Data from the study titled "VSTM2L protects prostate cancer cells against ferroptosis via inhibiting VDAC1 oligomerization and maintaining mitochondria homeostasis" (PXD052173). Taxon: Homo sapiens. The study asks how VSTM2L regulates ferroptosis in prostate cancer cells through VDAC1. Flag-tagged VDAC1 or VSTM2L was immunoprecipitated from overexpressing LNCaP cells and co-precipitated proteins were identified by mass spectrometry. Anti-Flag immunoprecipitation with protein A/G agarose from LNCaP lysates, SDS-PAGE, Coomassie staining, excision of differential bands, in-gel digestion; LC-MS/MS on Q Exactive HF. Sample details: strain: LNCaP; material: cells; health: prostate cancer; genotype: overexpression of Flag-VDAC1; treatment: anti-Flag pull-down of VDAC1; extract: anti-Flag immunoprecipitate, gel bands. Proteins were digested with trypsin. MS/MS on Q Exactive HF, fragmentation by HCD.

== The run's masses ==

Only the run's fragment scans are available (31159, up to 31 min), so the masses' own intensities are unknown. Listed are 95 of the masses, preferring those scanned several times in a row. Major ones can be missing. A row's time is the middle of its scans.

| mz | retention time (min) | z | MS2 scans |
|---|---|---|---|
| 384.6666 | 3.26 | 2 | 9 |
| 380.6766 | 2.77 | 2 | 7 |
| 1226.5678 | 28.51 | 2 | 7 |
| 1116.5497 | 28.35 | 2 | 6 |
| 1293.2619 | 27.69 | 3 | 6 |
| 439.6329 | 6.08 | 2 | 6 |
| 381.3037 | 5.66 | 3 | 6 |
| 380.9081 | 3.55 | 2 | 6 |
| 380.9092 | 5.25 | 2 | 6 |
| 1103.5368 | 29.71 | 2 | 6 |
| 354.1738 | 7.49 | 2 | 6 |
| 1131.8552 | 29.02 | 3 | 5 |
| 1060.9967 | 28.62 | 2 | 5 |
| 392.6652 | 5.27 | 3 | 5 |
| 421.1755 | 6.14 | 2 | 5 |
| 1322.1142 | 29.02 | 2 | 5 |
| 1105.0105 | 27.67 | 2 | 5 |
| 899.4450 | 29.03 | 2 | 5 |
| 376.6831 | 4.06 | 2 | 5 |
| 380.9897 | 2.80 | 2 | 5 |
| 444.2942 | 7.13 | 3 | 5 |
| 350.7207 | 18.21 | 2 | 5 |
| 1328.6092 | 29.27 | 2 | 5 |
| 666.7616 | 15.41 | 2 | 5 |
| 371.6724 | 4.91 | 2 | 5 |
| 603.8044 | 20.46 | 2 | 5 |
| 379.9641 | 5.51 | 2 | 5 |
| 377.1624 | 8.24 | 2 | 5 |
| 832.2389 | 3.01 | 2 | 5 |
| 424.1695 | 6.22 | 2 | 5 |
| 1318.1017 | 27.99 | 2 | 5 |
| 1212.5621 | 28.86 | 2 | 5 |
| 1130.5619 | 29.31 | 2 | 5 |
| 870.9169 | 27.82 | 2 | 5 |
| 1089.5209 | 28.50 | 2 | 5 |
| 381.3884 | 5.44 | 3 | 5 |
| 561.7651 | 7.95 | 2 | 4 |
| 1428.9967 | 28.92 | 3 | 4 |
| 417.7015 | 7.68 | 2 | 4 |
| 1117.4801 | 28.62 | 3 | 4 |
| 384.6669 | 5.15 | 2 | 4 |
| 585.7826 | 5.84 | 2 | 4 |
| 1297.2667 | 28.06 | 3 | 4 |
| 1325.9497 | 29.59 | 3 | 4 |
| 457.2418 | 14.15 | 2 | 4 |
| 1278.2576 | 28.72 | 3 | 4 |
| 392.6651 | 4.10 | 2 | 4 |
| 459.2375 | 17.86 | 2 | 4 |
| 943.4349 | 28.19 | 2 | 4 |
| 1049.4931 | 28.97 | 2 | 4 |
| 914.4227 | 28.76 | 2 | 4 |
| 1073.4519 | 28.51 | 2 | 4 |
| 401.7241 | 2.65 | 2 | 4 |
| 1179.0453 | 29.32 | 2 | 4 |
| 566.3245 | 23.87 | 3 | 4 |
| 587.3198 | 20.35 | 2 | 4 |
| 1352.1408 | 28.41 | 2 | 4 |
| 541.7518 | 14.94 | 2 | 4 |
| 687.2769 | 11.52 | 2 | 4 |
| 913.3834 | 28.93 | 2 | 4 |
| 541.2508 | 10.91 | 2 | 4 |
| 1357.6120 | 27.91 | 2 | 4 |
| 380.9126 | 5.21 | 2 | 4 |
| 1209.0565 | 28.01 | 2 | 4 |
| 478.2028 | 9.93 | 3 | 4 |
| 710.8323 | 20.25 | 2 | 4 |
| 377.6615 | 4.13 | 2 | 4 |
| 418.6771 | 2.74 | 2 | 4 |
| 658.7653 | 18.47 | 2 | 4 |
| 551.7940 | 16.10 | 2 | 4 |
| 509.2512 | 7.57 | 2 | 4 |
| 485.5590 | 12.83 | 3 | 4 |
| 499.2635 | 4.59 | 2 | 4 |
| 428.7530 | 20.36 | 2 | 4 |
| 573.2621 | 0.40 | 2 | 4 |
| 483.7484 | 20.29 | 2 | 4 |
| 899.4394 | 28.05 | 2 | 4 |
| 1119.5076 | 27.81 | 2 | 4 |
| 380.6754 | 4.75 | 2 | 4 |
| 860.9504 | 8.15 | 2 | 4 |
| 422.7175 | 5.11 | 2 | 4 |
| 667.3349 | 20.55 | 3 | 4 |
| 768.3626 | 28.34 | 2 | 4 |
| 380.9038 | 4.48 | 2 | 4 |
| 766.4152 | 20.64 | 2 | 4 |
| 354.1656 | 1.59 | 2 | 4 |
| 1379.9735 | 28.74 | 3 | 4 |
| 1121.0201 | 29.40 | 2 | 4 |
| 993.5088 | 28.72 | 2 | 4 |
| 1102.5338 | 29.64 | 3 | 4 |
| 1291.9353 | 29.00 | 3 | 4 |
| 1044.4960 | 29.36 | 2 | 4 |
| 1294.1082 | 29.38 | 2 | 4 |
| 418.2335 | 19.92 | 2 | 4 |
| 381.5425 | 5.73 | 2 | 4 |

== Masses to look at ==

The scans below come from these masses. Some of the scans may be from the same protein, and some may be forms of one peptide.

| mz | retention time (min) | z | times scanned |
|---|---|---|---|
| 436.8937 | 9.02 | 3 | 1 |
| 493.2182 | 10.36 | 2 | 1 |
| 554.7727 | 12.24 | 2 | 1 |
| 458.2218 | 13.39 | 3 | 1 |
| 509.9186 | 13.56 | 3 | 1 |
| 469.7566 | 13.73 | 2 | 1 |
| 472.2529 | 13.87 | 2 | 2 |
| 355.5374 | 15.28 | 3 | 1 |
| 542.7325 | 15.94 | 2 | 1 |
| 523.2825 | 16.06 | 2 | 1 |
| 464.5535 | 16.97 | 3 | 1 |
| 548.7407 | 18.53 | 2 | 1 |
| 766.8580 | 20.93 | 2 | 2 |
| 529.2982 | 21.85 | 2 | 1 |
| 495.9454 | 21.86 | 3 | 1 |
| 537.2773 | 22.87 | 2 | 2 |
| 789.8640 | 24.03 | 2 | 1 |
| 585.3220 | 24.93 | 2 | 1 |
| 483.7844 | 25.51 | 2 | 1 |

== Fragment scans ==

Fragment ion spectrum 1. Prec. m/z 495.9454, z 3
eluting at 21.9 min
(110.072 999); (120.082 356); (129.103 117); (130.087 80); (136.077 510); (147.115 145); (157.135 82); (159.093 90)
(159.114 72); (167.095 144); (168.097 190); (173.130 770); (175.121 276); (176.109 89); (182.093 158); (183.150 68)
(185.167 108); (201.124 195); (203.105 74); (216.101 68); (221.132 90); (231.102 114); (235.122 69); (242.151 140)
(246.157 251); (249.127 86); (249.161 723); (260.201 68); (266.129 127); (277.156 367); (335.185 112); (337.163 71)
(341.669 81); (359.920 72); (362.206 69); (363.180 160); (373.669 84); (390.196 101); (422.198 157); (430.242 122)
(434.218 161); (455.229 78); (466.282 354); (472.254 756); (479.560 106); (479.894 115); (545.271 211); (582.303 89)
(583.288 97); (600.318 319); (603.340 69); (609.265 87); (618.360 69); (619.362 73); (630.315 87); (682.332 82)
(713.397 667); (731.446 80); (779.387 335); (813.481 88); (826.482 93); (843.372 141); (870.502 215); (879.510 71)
Peptide matches:
1. SISSQLGPIHPPPR - fair
Protein: Far upstream element-binding protein 2 (KHSRP, Q92945), if the peptide is right
Peak labels:
imm. H: 110.072
a2: 173.130
y4: 466.282
y1: 175.121
y8: 870.502
b2: 201.124
y7: 813.481
y5: 603.340

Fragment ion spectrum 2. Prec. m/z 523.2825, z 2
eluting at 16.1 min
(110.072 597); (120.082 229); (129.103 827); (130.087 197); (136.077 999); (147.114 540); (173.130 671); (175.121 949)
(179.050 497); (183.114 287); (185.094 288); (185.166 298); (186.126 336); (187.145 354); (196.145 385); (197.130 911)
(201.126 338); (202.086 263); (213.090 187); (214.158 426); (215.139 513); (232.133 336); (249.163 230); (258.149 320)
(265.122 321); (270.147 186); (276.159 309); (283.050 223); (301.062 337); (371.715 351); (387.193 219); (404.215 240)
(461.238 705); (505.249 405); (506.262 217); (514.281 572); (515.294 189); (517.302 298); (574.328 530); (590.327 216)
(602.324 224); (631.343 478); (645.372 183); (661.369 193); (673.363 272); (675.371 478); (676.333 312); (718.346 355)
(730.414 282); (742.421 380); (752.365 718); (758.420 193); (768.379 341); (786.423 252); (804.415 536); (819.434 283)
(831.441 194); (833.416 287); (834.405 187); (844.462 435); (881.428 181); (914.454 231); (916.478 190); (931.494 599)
Peptide matches:
1. QLETLGQEK - firm
Protein: Keratin, type II cytoskeletal 8 (KRT8, P05787) (or a close relative)
Peak labels:
y1-H2O: 129.103
y4: 461.238
p-H2O(2+): 514.281
y1: 147.114
y7: 804.415
y5: 574.328
y6: 675.371
a2: 214.158
y2-H2O: 258.149
y2: 276.159
y3: 404.215
y3-NH3: 387.193
y1-NH3: 130.087
b8-H2O: 881.428

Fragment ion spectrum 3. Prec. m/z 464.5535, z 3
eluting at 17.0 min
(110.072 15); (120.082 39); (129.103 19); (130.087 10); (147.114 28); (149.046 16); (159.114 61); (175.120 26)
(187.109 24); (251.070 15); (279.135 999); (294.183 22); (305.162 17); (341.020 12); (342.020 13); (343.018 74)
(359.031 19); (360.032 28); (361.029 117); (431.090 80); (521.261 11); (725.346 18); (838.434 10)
Peptide matches:
1. EEASHLGFSATDK - good
Protein: Zinc finger and BTB domain-containing protein 43 (ZBTB43, O43298)
Peak labels:
imm. F: 120.082
y1: 147.114
y1-H2O: 129.103
y7: 725.346
imm. H: 110.072
y5: 521.261
y8: 838.434
y1-NH3: 130.087

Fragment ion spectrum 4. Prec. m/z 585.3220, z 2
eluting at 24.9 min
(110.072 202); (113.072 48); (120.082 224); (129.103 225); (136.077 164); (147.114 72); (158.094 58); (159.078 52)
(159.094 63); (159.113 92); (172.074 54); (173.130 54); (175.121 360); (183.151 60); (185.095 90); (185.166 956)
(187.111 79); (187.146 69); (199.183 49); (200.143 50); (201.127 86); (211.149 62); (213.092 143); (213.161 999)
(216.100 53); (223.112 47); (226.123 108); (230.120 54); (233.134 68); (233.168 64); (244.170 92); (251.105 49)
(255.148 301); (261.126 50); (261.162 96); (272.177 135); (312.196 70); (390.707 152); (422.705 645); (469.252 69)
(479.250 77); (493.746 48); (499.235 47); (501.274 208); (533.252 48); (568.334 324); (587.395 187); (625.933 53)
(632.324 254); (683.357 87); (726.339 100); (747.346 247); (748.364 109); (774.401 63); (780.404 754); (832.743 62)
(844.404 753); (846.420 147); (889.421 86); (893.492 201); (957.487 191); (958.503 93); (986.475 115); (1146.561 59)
Peptide matches:
1. IVLPDVM[Oxidation]NPR - firm
Protein: Zinc finger and BTB domain-containing protein 43 (ZBTB43, O43298)
Peak labels:
b2: 213.161
a2: 185.166
y7-CH4SO: 780.404
y7: 844.404
y7(2+): 422.705
y1: 175.121
y2-NH3: 255.148
y5: 632.324
y6: 747.346
y8-CH4SO: 893.492
y8: 957.487
y7-CH4SO(2+): 390.707
y2: 272.177
y6-CH4SO: 683.357
y8(2+): 479.250
y4-CH4SO: 469.252
y1-NH3: 158.094
y4: 533.252

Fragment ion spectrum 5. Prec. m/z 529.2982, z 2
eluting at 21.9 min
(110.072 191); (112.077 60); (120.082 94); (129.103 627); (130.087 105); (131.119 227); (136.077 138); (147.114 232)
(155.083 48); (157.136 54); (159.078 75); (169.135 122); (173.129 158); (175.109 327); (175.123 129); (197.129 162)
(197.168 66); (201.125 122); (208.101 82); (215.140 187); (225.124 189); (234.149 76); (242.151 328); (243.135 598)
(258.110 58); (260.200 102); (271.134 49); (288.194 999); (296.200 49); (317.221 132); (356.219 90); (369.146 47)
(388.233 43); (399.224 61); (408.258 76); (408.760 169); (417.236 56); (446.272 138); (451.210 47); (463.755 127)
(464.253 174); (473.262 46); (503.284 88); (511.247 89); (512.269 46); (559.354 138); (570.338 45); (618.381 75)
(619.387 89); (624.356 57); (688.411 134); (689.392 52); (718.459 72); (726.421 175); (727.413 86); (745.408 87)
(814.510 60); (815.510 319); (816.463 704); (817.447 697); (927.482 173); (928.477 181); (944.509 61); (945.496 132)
Peptide matches:
1. LQAE[Carbamidomethyl]IEGLK - tentative
2. LQAEIE[Carbamidomethyl]GLK - speculative
The peaks do not settle the modification site.
Protein: Keratin, type II cytoskeletal 8 (KRT8, P05787) (or a close relative), if the peptide is right
Peak labels (best match):
y7: 816.463
y1-H2O: 129.103
b2: 242.151
y1: 147.114
b2-NH3: 225.124
y8-NH3 M+1: 928.477
y8-NH3(2+): 464.253
y8-NH3: 927.482
y4: 446.272
y5: 559.354
y3: 317.221
y8-H2O(2+): 463.755
y1-NH3: 130.087
y2: 260.200
y6: 745.408
y6-H2O: 727.413
y8: 944.509

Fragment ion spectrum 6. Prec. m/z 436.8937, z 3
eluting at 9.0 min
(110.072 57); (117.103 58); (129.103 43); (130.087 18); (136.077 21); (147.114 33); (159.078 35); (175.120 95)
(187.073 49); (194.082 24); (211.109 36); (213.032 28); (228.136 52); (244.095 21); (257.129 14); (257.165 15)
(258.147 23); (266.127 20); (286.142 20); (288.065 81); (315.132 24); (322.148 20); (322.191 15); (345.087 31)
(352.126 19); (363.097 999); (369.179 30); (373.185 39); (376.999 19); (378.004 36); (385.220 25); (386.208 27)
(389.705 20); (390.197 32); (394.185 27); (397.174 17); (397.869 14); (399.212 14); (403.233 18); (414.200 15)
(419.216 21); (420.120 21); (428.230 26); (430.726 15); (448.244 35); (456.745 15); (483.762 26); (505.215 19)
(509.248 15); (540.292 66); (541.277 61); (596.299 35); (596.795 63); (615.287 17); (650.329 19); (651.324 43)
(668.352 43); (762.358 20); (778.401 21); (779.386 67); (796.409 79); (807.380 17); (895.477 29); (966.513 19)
Peptide matches:
1. VQDAVQQHQQK - firm
Protein: ATPase family AAA domain-containing protein 3A (ATAD3A, Q9NVI7)
Peak labels:
y6: 796.409
y6-NH3: 779.386
y4: 540.292
y10-NH3(2+): 596.795
y9(2+): 541.277
imm. H: 110.072
b2: 228.136
y1-H2O: 129.103
y5: 668.352
y5-NH3: 651.324
b2-NH3: 211.109
y10-H2O(2+): 596.299
y7(2+): 448.244
y1: 147.114
y6-NH3(2+): 390.197
y7: 895.477
int. QQH: 394.185
y3-NH3: 386.208
y8(2+): 483.762
y3-H2O: 385.220
int. QDA: 315.132
y2-NH3: 258.147
int. DAV: 286.142
y8: 966.513
y3: 403.233
y1-NH3: 130.087
b4-NH3: 397.174
b9-NH3(2+): 509.248
b4: 414.200

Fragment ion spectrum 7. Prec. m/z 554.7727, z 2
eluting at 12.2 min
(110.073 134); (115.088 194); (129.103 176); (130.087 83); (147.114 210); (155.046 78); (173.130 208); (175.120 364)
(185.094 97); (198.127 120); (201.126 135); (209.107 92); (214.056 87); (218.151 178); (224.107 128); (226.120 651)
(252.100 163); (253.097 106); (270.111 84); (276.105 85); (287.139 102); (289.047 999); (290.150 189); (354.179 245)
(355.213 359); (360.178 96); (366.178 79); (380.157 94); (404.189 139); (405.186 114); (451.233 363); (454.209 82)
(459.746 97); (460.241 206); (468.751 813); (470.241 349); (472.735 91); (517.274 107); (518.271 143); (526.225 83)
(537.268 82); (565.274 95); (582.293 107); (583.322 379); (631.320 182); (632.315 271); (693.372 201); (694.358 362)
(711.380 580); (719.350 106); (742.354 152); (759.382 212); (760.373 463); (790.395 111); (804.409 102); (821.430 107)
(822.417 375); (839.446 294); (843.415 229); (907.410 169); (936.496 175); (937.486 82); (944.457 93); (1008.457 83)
Peptide matches:
1. [Formyl]-GSPQQIDHAK - fair
2. GS[Formyl]PQQIDHAK - speculative
The peaks do not settle the modification site.
Protein: Far upstream element-binding protein 2 (KHSRP, Q92945)
Peak labels (best match):
y8(2+): 468.751
int. PQ: 226.120
y6: 711.380
y5: 583.322
y7-NH3: 822.417
y6-NH3: 694.358
y3: 355.213
y4: 470.241
y7: 839.446
int. PQQ: 354.179
y1: 147.114
y8-NH3(2+): 460.241
y6-H2O: 693.372
y2: 218.151
y1-H2O: 129.103
y8: 936.496
b3-H2O: 252.100
y2-NH3: 201.126
imm. H: 110.073
int. PQ-CO: 198.127
int. PQQID: 582.293
y7-H2O: 821.430
int. PQQIDH: 719.350
int. DH: 253.097
int. SP: 185.094
y8-H2O(2+): 459.746
b4-H2O: 380.157
int. HA: 209.107
b3: 270.111
b5: 526.225
y1-NH3: 130.087
int. IDH: 366.178
b2-H2O: 155.046

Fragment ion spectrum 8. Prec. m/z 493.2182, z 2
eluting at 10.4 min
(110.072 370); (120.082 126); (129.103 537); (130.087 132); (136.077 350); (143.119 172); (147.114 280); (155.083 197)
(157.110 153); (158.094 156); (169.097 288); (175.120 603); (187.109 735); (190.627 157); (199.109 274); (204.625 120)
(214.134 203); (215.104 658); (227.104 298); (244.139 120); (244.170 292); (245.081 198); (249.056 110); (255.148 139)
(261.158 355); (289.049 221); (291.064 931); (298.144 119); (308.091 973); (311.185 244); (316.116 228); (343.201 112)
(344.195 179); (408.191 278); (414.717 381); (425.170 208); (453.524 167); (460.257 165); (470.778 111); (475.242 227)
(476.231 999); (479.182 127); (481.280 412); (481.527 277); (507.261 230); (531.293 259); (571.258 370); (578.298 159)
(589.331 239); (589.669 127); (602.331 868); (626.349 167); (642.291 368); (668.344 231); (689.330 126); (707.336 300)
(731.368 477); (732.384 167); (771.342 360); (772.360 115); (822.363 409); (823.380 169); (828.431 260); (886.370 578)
Peptide matches:
1. VDEAYM[Oxidation]NK - firm
Protein: Keratin, type II cytoskeletal 8 (KRT8, P05787) (or a close relative)
Peak labels:
a2: 187.109
b2: 215.104
y7: 886.370
y1-H2O: 129.103
y7-CH4SO: 822.363
y4: 571.258
y5: 642.291
y6: 771.342
y2: 261.158
imm. Y: 136.077
y6-CH4SO: 707.336
y1: 147.114
y3: 408.191
y4-CH4SO: 507.261
int. DEA: 316.116
y3-CH4SO: 344.195
y5-CH4SO: 578.298
y1-NH3: 130.087
int. DEAY: 479.182

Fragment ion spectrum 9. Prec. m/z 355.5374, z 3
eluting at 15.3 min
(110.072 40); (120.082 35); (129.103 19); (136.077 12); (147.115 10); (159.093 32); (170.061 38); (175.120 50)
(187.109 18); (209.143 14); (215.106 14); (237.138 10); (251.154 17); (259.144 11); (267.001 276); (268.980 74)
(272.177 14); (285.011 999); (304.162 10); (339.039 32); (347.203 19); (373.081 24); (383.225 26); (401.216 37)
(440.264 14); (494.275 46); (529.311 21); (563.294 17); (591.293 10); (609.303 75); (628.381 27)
Peptide matches:
1. WIHVKPER - good
Protein: Zinc finger and BTB domain-containing protein 43 (ZBTB43, O43298)
Peak labels:
y1: 175.120
imm. H: 110.072
y3: 401.216
imm. W: 159.093
y5: 628.381
y6(2+): 383.225
y4: 529.311
a2: 272.177
y2: 304.162

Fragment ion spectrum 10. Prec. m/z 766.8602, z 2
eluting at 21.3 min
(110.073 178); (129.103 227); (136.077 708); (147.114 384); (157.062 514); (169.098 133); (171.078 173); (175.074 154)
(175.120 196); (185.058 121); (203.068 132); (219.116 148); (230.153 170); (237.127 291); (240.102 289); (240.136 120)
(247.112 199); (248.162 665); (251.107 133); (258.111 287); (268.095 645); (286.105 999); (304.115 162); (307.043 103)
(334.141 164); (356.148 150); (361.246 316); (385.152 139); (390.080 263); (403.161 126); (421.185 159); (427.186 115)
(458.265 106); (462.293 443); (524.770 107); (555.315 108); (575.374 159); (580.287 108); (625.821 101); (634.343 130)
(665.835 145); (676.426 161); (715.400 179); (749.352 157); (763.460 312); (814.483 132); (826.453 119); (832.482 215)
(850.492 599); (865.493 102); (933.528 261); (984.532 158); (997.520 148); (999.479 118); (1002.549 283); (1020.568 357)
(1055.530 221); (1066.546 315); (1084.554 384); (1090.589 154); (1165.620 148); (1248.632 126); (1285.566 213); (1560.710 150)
Peptide matches:
1. DST[Dehydrated]YSM[Oxidation]SSTLTLTK - fair
2. DSTYS[Dehydrated]M[Oxidation]SSTLTLTK - speculative
The peaks do not settle the modification site.
Peak labels (best match):
b3: 286.105
imm. Y: 136.077
y2: 248.162
b3-H2O: 268.095
y8: 850.492
y4: 462.293
y1: 147.114
y10: 1084.554
y10-CH4SO: 1020.568
y3: 361.246
y10-H2O: 1066.546
y7: 763.460
a3: 258.111
y9-CH4SO: 933.528
y1-H2O: 129.103
y8-H2O: 832.482
b12: 1285.566
int. ST[Dehydrated]: 171.078
y2-H2O: 230.153
int. ST[Dehydrated]Y: 334.141
y6: 676.426
y5: 575.374
a2: 175.074
y9: 997.520
y12(2+): 665.835
b2: 203.068
b2-H2O: 185.058

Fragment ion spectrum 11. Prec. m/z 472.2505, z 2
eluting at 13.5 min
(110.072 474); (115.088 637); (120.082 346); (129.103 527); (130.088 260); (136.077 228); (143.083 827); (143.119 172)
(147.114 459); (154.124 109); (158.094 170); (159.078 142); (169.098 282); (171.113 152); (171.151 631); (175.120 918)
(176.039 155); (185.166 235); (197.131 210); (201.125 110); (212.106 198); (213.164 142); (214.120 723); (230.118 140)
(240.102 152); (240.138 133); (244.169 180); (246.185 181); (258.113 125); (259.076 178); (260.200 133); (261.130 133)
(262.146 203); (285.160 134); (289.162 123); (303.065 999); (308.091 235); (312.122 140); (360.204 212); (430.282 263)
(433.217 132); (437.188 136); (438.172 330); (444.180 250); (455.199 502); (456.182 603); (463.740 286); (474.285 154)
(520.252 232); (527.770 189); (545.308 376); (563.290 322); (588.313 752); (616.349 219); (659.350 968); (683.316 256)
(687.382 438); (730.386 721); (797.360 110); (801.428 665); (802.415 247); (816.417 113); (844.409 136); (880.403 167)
Peptide matches:
1. AAAAADLANR - firm
Protein: ATP-dependent clpX-like chaperone, mitochondrial (CLPX, O76031)
Peak labels:
y6: 659.350
y1: 175.120
b2: 143.083
y5: 588.313
b3: 214.120
y7: 730.386
y8: 801.428
a2: 115.088
p-NH3(2+): 463.740
y3: 360.204
y1-NH3: 158.094
b4: 285.160
y2: 289.162
Probably co-isolated: QEAADAALR, 2+, precursor 472.74. Ions: b2 258.113, y4 430.282, y5 545.308, y6 616.349, y7 687.382

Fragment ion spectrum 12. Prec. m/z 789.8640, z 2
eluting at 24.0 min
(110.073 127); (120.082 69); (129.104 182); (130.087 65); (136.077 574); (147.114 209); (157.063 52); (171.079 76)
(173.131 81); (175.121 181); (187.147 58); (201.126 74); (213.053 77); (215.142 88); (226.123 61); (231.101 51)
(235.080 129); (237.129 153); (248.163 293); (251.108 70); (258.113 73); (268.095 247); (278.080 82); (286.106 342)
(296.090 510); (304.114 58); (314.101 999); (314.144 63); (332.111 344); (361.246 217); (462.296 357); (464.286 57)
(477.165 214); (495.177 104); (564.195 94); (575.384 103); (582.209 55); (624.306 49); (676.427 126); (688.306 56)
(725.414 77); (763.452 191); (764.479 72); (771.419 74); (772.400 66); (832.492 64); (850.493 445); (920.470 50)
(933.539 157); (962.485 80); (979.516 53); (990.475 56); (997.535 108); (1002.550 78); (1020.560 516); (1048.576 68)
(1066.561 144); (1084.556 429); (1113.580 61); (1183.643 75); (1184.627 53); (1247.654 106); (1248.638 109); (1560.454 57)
Peptide matches:
1. [Formyl]-DSTYSM[Oxidation]SSTLTLTK - good
Peak labels:
b3-H2O: 314.101
imm. Y: 136.077
y10-CH4SO: 1020.560
y8: 850.493
y10: 1084.556
y4: 462.296
b3: 332.111
y2: 248.163
y3: 361.246
b4-H2O: 477.165
y1: 147.114
y7: 763.452
y1-H2O: 129.104
y9-CH4SO: 933.539
y10-H2O: 1066.561
y6: 676.427
y9: 997.535
b4: 495.177
y5: 575.384
b5-H2O: 564.195
int. TL: 215.142
b2-H2O: 213.053
y1-NH3: 130.087
y8-H2O: 832.492
a3: 304.114
int. TL-CO: 187.147
b5: 582.209
y9-H2O: 979.516
y11(2+): 624.306

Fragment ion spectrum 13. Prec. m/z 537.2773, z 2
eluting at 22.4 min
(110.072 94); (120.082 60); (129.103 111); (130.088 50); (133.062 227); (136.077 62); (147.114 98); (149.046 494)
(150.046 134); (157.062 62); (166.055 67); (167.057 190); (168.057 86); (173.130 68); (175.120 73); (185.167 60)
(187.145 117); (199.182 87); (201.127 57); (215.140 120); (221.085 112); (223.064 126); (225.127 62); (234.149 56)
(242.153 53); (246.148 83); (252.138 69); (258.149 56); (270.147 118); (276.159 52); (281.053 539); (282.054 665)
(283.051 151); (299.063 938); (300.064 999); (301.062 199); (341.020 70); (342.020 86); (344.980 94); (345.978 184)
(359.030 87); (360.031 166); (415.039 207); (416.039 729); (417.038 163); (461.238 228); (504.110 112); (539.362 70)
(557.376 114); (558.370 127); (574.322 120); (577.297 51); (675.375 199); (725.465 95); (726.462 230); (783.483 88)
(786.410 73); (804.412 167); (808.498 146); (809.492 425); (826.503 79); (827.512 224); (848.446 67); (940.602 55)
Peptide matches:
1. [Formyl]-QLETLGQEK - tentative
Protein: Keratin, type II cytoskeletal 8 (KRT8, P05787) (or a close relative), if the peptide is right
Peak labels:
y4: 461.238
y6: 675.375
y7: 804.412
y5: 574.322
b2: 270.147
y1-H2O: 129.103
y1: 147.114
y7-H2O: 786.410
b2-H2O: 252.138
b1: 157.062
y2-H2O: 258.149
a2: 242.153
y2: 276.159
y1-NH3: 130.088

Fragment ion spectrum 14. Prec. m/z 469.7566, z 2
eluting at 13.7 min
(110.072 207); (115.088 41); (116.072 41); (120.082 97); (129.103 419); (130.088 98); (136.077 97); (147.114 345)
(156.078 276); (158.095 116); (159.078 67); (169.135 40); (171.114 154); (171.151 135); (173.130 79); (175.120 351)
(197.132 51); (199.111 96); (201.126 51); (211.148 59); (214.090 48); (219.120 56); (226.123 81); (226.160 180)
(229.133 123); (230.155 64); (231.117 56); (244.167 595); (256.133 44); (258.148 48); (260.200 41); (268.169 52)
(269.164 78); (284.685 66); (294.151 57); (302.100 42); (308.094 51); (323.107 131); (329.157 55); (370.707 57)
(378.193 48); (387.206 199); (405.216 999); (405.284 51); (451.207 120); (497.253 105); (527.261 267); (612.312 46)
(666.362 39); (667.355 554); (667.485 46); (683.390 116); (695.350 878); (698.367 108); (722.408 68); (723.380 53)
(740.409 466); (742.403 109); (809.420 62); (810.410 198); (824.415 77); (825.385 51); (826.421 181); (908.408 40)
Peptide matches:
1. [Formyl]-GLGDRPAPK - fair
Protein: ATPase family AAA domain-containing protein 3A (ATAD3A, Q9NVI7) (or a close relative), if the peptide is right
Peak labels:
b7: 695.350
y2: 244.167
a7: 667.355
y7: 740.409
y1-H2O: 129.103
y1: 147.114
b5: 527.261
a2: 171.114
y6: 683.390
y1-NH3: 130.088
b2: 199.111
y7-H2O: 722.408
y5(2+): 284.685
y7(2+): 370.707
int. GDR: 329.157
y7-NH3: 723.380
b3: 256.133
y6-NH3: 666.362

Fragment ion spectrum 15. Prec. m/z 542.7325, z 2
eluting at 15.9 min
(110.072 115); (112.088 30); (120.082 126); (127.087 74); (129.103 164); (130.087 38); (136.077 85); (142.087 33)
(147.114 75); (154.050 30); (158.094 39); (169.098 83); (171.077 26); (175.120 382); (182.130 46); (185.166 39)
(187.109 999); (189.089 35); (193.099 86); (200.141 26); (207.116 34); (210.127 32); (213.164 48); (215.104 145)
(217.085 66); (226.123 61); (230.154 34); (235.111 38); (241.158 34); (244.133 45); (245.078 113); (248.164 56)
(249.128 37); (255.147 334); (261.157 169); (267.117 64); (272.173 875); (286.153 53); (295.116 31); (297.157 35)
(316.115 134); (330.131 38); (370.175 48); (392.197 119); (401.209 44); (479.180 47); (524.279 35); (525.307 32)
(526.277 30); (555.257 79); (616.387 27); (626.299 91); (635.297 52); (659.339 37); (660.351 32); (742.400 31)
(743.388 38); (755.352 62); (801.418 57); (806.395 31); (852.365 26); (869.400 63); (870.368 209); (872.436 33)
Against scan 8, the neutral mass is about 99.03 Da heavier. Recurring here: that scan's y1 and y2. Shifted by that mass: that scan's y6 to 870.368 (y7 here).
Peptide matches:
1. DVDEAYMNK - firm
Protein: Keratin, type II cytoskeletal 8 (KRT8, P05787) (or a close relative)
Peak labels:
a2: 187.109
y7: 870.368
y2: 261.157
y1-H2O: 129.103
b2: 215.104
int. DEA: 316.115
y3: 392.197
y5: 626.299
imm. Y: 136.077
y4: 555.257
y1: 147.114
y6: 755.352
int. DEAY: 479.180
y2-NH3: 244.133
b3: 330.131
y1-NH3: 130.087
y7-H2O: 852.365

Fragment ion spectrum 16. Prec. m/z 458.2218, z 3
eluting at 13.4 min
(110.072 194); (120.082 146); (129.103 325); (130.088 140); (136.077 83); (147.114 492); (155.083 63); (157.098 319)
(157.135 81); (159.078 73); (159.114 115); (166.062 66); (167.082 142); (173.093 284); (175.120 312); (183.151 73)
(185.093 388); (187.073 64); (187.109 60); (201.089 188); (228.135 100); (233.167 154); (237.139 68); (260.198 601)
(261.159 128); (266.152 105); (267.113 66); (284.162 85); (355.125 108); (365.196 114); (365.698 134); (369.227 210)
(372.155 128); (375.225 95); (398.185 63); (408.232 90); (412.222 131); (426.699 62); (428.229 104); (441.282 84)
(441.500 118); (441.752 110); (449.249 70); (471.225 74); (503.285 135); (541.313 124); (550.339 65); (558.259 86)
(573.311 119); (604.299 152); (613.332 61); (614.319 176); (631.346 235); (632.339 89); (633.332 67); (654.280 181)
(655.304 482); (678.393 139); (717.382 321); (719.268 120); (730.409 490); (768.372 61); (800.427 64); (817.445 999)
Peptide matches:
1. KGDEC[Carbamidomethyl]ELLGHSK - good
Protein: Elongation factor Tu, mitochondrial (TUFM, P49411)
Peak labels:
y1: 147.114
y1-H2O: 129.103
imm. H: 110.072
y1-NH3: 130.088
y5: 541.313
b6: 719.268
y4: 428.229

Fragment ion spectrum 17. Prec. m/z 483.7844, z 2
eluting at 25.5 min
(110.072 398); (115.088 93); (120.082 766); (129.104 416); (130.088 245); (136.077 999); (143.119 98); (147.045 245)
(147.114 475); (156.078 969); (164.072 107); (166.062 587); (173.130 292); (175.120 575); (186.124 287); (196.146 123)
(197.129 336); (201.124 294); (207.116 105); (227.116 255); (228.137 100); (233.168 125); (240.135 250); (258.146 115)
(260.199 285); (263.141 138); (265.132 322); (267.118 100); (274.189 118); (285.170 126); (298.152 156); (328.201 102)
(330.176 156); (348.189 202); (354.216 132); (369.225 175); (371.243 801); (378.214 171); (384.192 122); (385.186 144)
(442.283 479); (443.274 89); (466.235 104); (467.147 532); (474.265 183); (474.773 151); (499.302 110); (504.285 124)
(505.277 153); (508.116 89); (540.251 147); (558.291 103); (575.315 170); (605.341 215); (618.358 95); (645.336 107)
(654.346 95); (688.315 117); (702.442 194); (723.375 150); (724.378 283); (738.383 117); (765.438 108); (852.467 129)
Peptide matches:
1. [Formyl]-HVILSEIK - good
Protein: Ribosome quality control complex subunit TCF25 (TCF25, Q9BQ70)
Peak labels:
b1: 166.062
y1: 147.114
y1-H2O: 129.104
imm. H: 110.072
b2: 265.132
y2: 260.199
y1-NH3: 130.088
y6: 702.442
b3: 378.214

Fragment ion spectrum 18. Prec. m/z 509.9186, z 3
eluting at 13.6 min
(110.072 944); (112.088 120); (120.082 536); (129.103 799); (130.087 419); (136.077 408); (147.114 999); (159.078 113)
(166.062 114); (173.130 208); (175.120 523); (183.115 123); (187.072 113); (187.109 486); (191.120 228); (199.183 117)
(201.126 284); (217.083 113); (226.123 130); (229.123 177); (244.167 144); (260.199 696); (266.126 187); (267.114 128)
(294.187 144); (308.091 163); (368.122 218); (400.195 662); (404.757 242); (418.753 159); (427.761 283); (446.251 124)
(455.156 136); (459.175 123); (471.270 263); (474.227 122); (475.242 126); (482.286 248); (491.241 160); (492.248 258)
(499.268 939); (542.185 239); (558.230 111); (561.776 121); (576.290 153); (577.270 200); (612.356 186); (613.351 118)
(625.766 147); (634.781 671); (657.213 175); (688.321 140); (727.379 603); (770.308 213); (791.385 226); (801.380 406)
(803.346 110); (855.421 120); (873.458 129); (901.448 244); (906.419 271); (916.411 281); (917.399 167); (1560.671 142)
Peptide matches:
1. RGGEVLDSSHDDIK - firm
Protein: ATP-dependent clpX-like chaperone, mitochondrial (CLPX, O76031)
Peak labels:
y1: 147.114
imm. H: 110.072
b5: 499.268
y1-H2O: 129.103
y2: 260.199
b12(2+): 634.781
b4: 400.195
b7: 727.379
y1-NH3: 130.087
b3(2+): 136.077
y7: 801.380
y8: 916.411
a5: 471.270
b9: 901.448
int. HDD: 368.122
b11(2+): 577.270
b6: 612.356
int. SHDD: 455.156
imm. R-NH3: 112.088
int. GE-CO: 159.078
int. GE: 187.072

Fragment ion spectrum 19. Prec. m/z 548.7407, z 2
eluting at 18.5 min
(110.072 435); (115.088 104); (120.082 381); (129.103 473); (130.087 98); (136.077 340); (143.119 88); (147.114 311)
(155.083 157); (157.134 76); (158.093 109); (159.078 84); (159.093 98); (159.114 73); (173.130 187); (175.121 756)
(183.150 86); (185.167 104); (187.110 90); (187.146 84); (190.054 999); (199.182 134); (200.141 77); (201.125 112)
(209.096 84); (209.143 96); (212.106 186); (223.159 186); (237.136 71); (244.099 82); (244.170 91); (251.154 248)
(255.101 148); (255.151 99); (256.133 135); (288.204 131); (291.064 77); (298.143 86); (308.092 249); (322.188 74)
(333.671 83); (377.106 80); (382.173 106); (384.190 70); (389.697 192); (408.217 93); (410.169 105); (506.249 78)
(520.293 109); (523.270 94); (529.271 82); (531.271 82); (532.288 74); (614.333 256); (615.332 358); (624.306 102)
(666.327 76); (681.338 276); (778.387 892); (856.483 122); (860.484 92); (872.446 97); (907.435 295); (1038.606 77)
Peptide matches:
1. [Acetyl]-M[Oxidation]EPGTNSFR - firm
Protein: Zinc finger and BTB domain-containing protein 43 (ZBTB43, O43298)
Peak labels:
b1: 190.054
y7: 778.387
y1: 175.121
imm. F: 120.082
y8: 907.435
y6: 681.338
y7(2+): 389.697
b2-CH4SO: 255.101
int. PGT: 256.133
y1-NH3: 158.093
y5: 624.306
y4: 523.270
y2: 322.188

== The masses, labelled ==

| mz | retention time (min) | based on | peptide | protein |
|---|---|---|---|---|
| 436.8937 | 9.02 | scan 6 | VQDAVQQHQQK | ATAD3A |
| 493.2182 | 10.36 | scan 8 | VDEAYM[Oxidation]NK | KRT8 (or a close relative) |
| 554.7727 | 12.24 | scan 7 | [Formyl]-GSPQQIDHAK (site uncertain) | KHSRP |
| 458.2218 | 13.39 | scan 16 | KGDEC[Carbamidomethyl]ELLGHSK | TUFM |
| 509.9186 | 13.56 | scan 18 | RGGEVLDSSHDDIK | CLPX |
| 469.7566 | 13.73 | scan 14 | [Formyl]-GLGDRPAPK (uncertain) | ATAD3A (or a close relative), if the peptide is right |
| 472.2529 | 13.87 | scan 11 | AAAAADLANR | CLPX |
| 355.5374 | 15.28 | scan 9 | WIHVKPER | ZBTB43 |
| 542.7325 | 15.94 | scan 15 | DVDEAYMNK | KRT8 (or a close relative) |
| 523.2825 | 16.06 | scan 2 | QLETLGQEK | KRT8 (or a close relative) |
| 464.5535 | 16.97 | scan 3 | EEASHLGFSATDK | ZBTB43 |
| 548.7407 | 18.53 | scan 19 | [Acetyl]-M[Oxidation]EPGTNSFR | ZBTB43 |
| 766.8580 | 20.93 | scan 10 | DST[Dehydrated]YSM[Oxidation]SSTLTLTK (site uncertain) | - |
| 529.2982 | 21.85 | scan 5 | LQAE[Carbamidomethyl]IEGLK (uncertain) | KRT8 (or a close relative), if the peptide is right |
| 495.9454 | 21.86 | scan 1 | SISSQLGPIHPPPR (uncertain) | KHSRP, if the peptide is right |
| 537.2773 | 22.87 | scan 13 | [Formyl]-QLETLGQEK (only a guess) | KRT8 (or a close relative), if the peptide is right |
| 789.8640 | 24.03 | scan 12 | [Formyl]-DSTYSM[Oxidation]SSTLTLTK | - |
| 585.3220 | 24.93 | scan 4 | IVLPDVM[Oxidation]NPR | ZBTB43 |
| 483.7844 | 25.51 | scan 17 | [Formyl]-HVILSEIK | TCF25 |

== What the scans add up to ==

- Scans 2, 8 and 15: 3 peptides of Keratin, type II cytoskeletal 8 (KRT8, P05787). These scans cover residues 150-158 and 199-207 of its 483 residues. Scans 5 and 13 may belong here too.
- Scans 3, 4, 9 and 19: 4 peptides of Zinc finger and BTB domain-containing protein 43 (ZBTB43, O43298). These scans cover residues 1-9, 70-79, 243-250 and 359-371 of its 467 residues.
- Scans 11 and 18: 2 peptides of ATP-dependent clpX-like chaperone, mitochondrial (CLPX, O76031). These scans cover residues 270-283 and 453-462 of its 633 residues.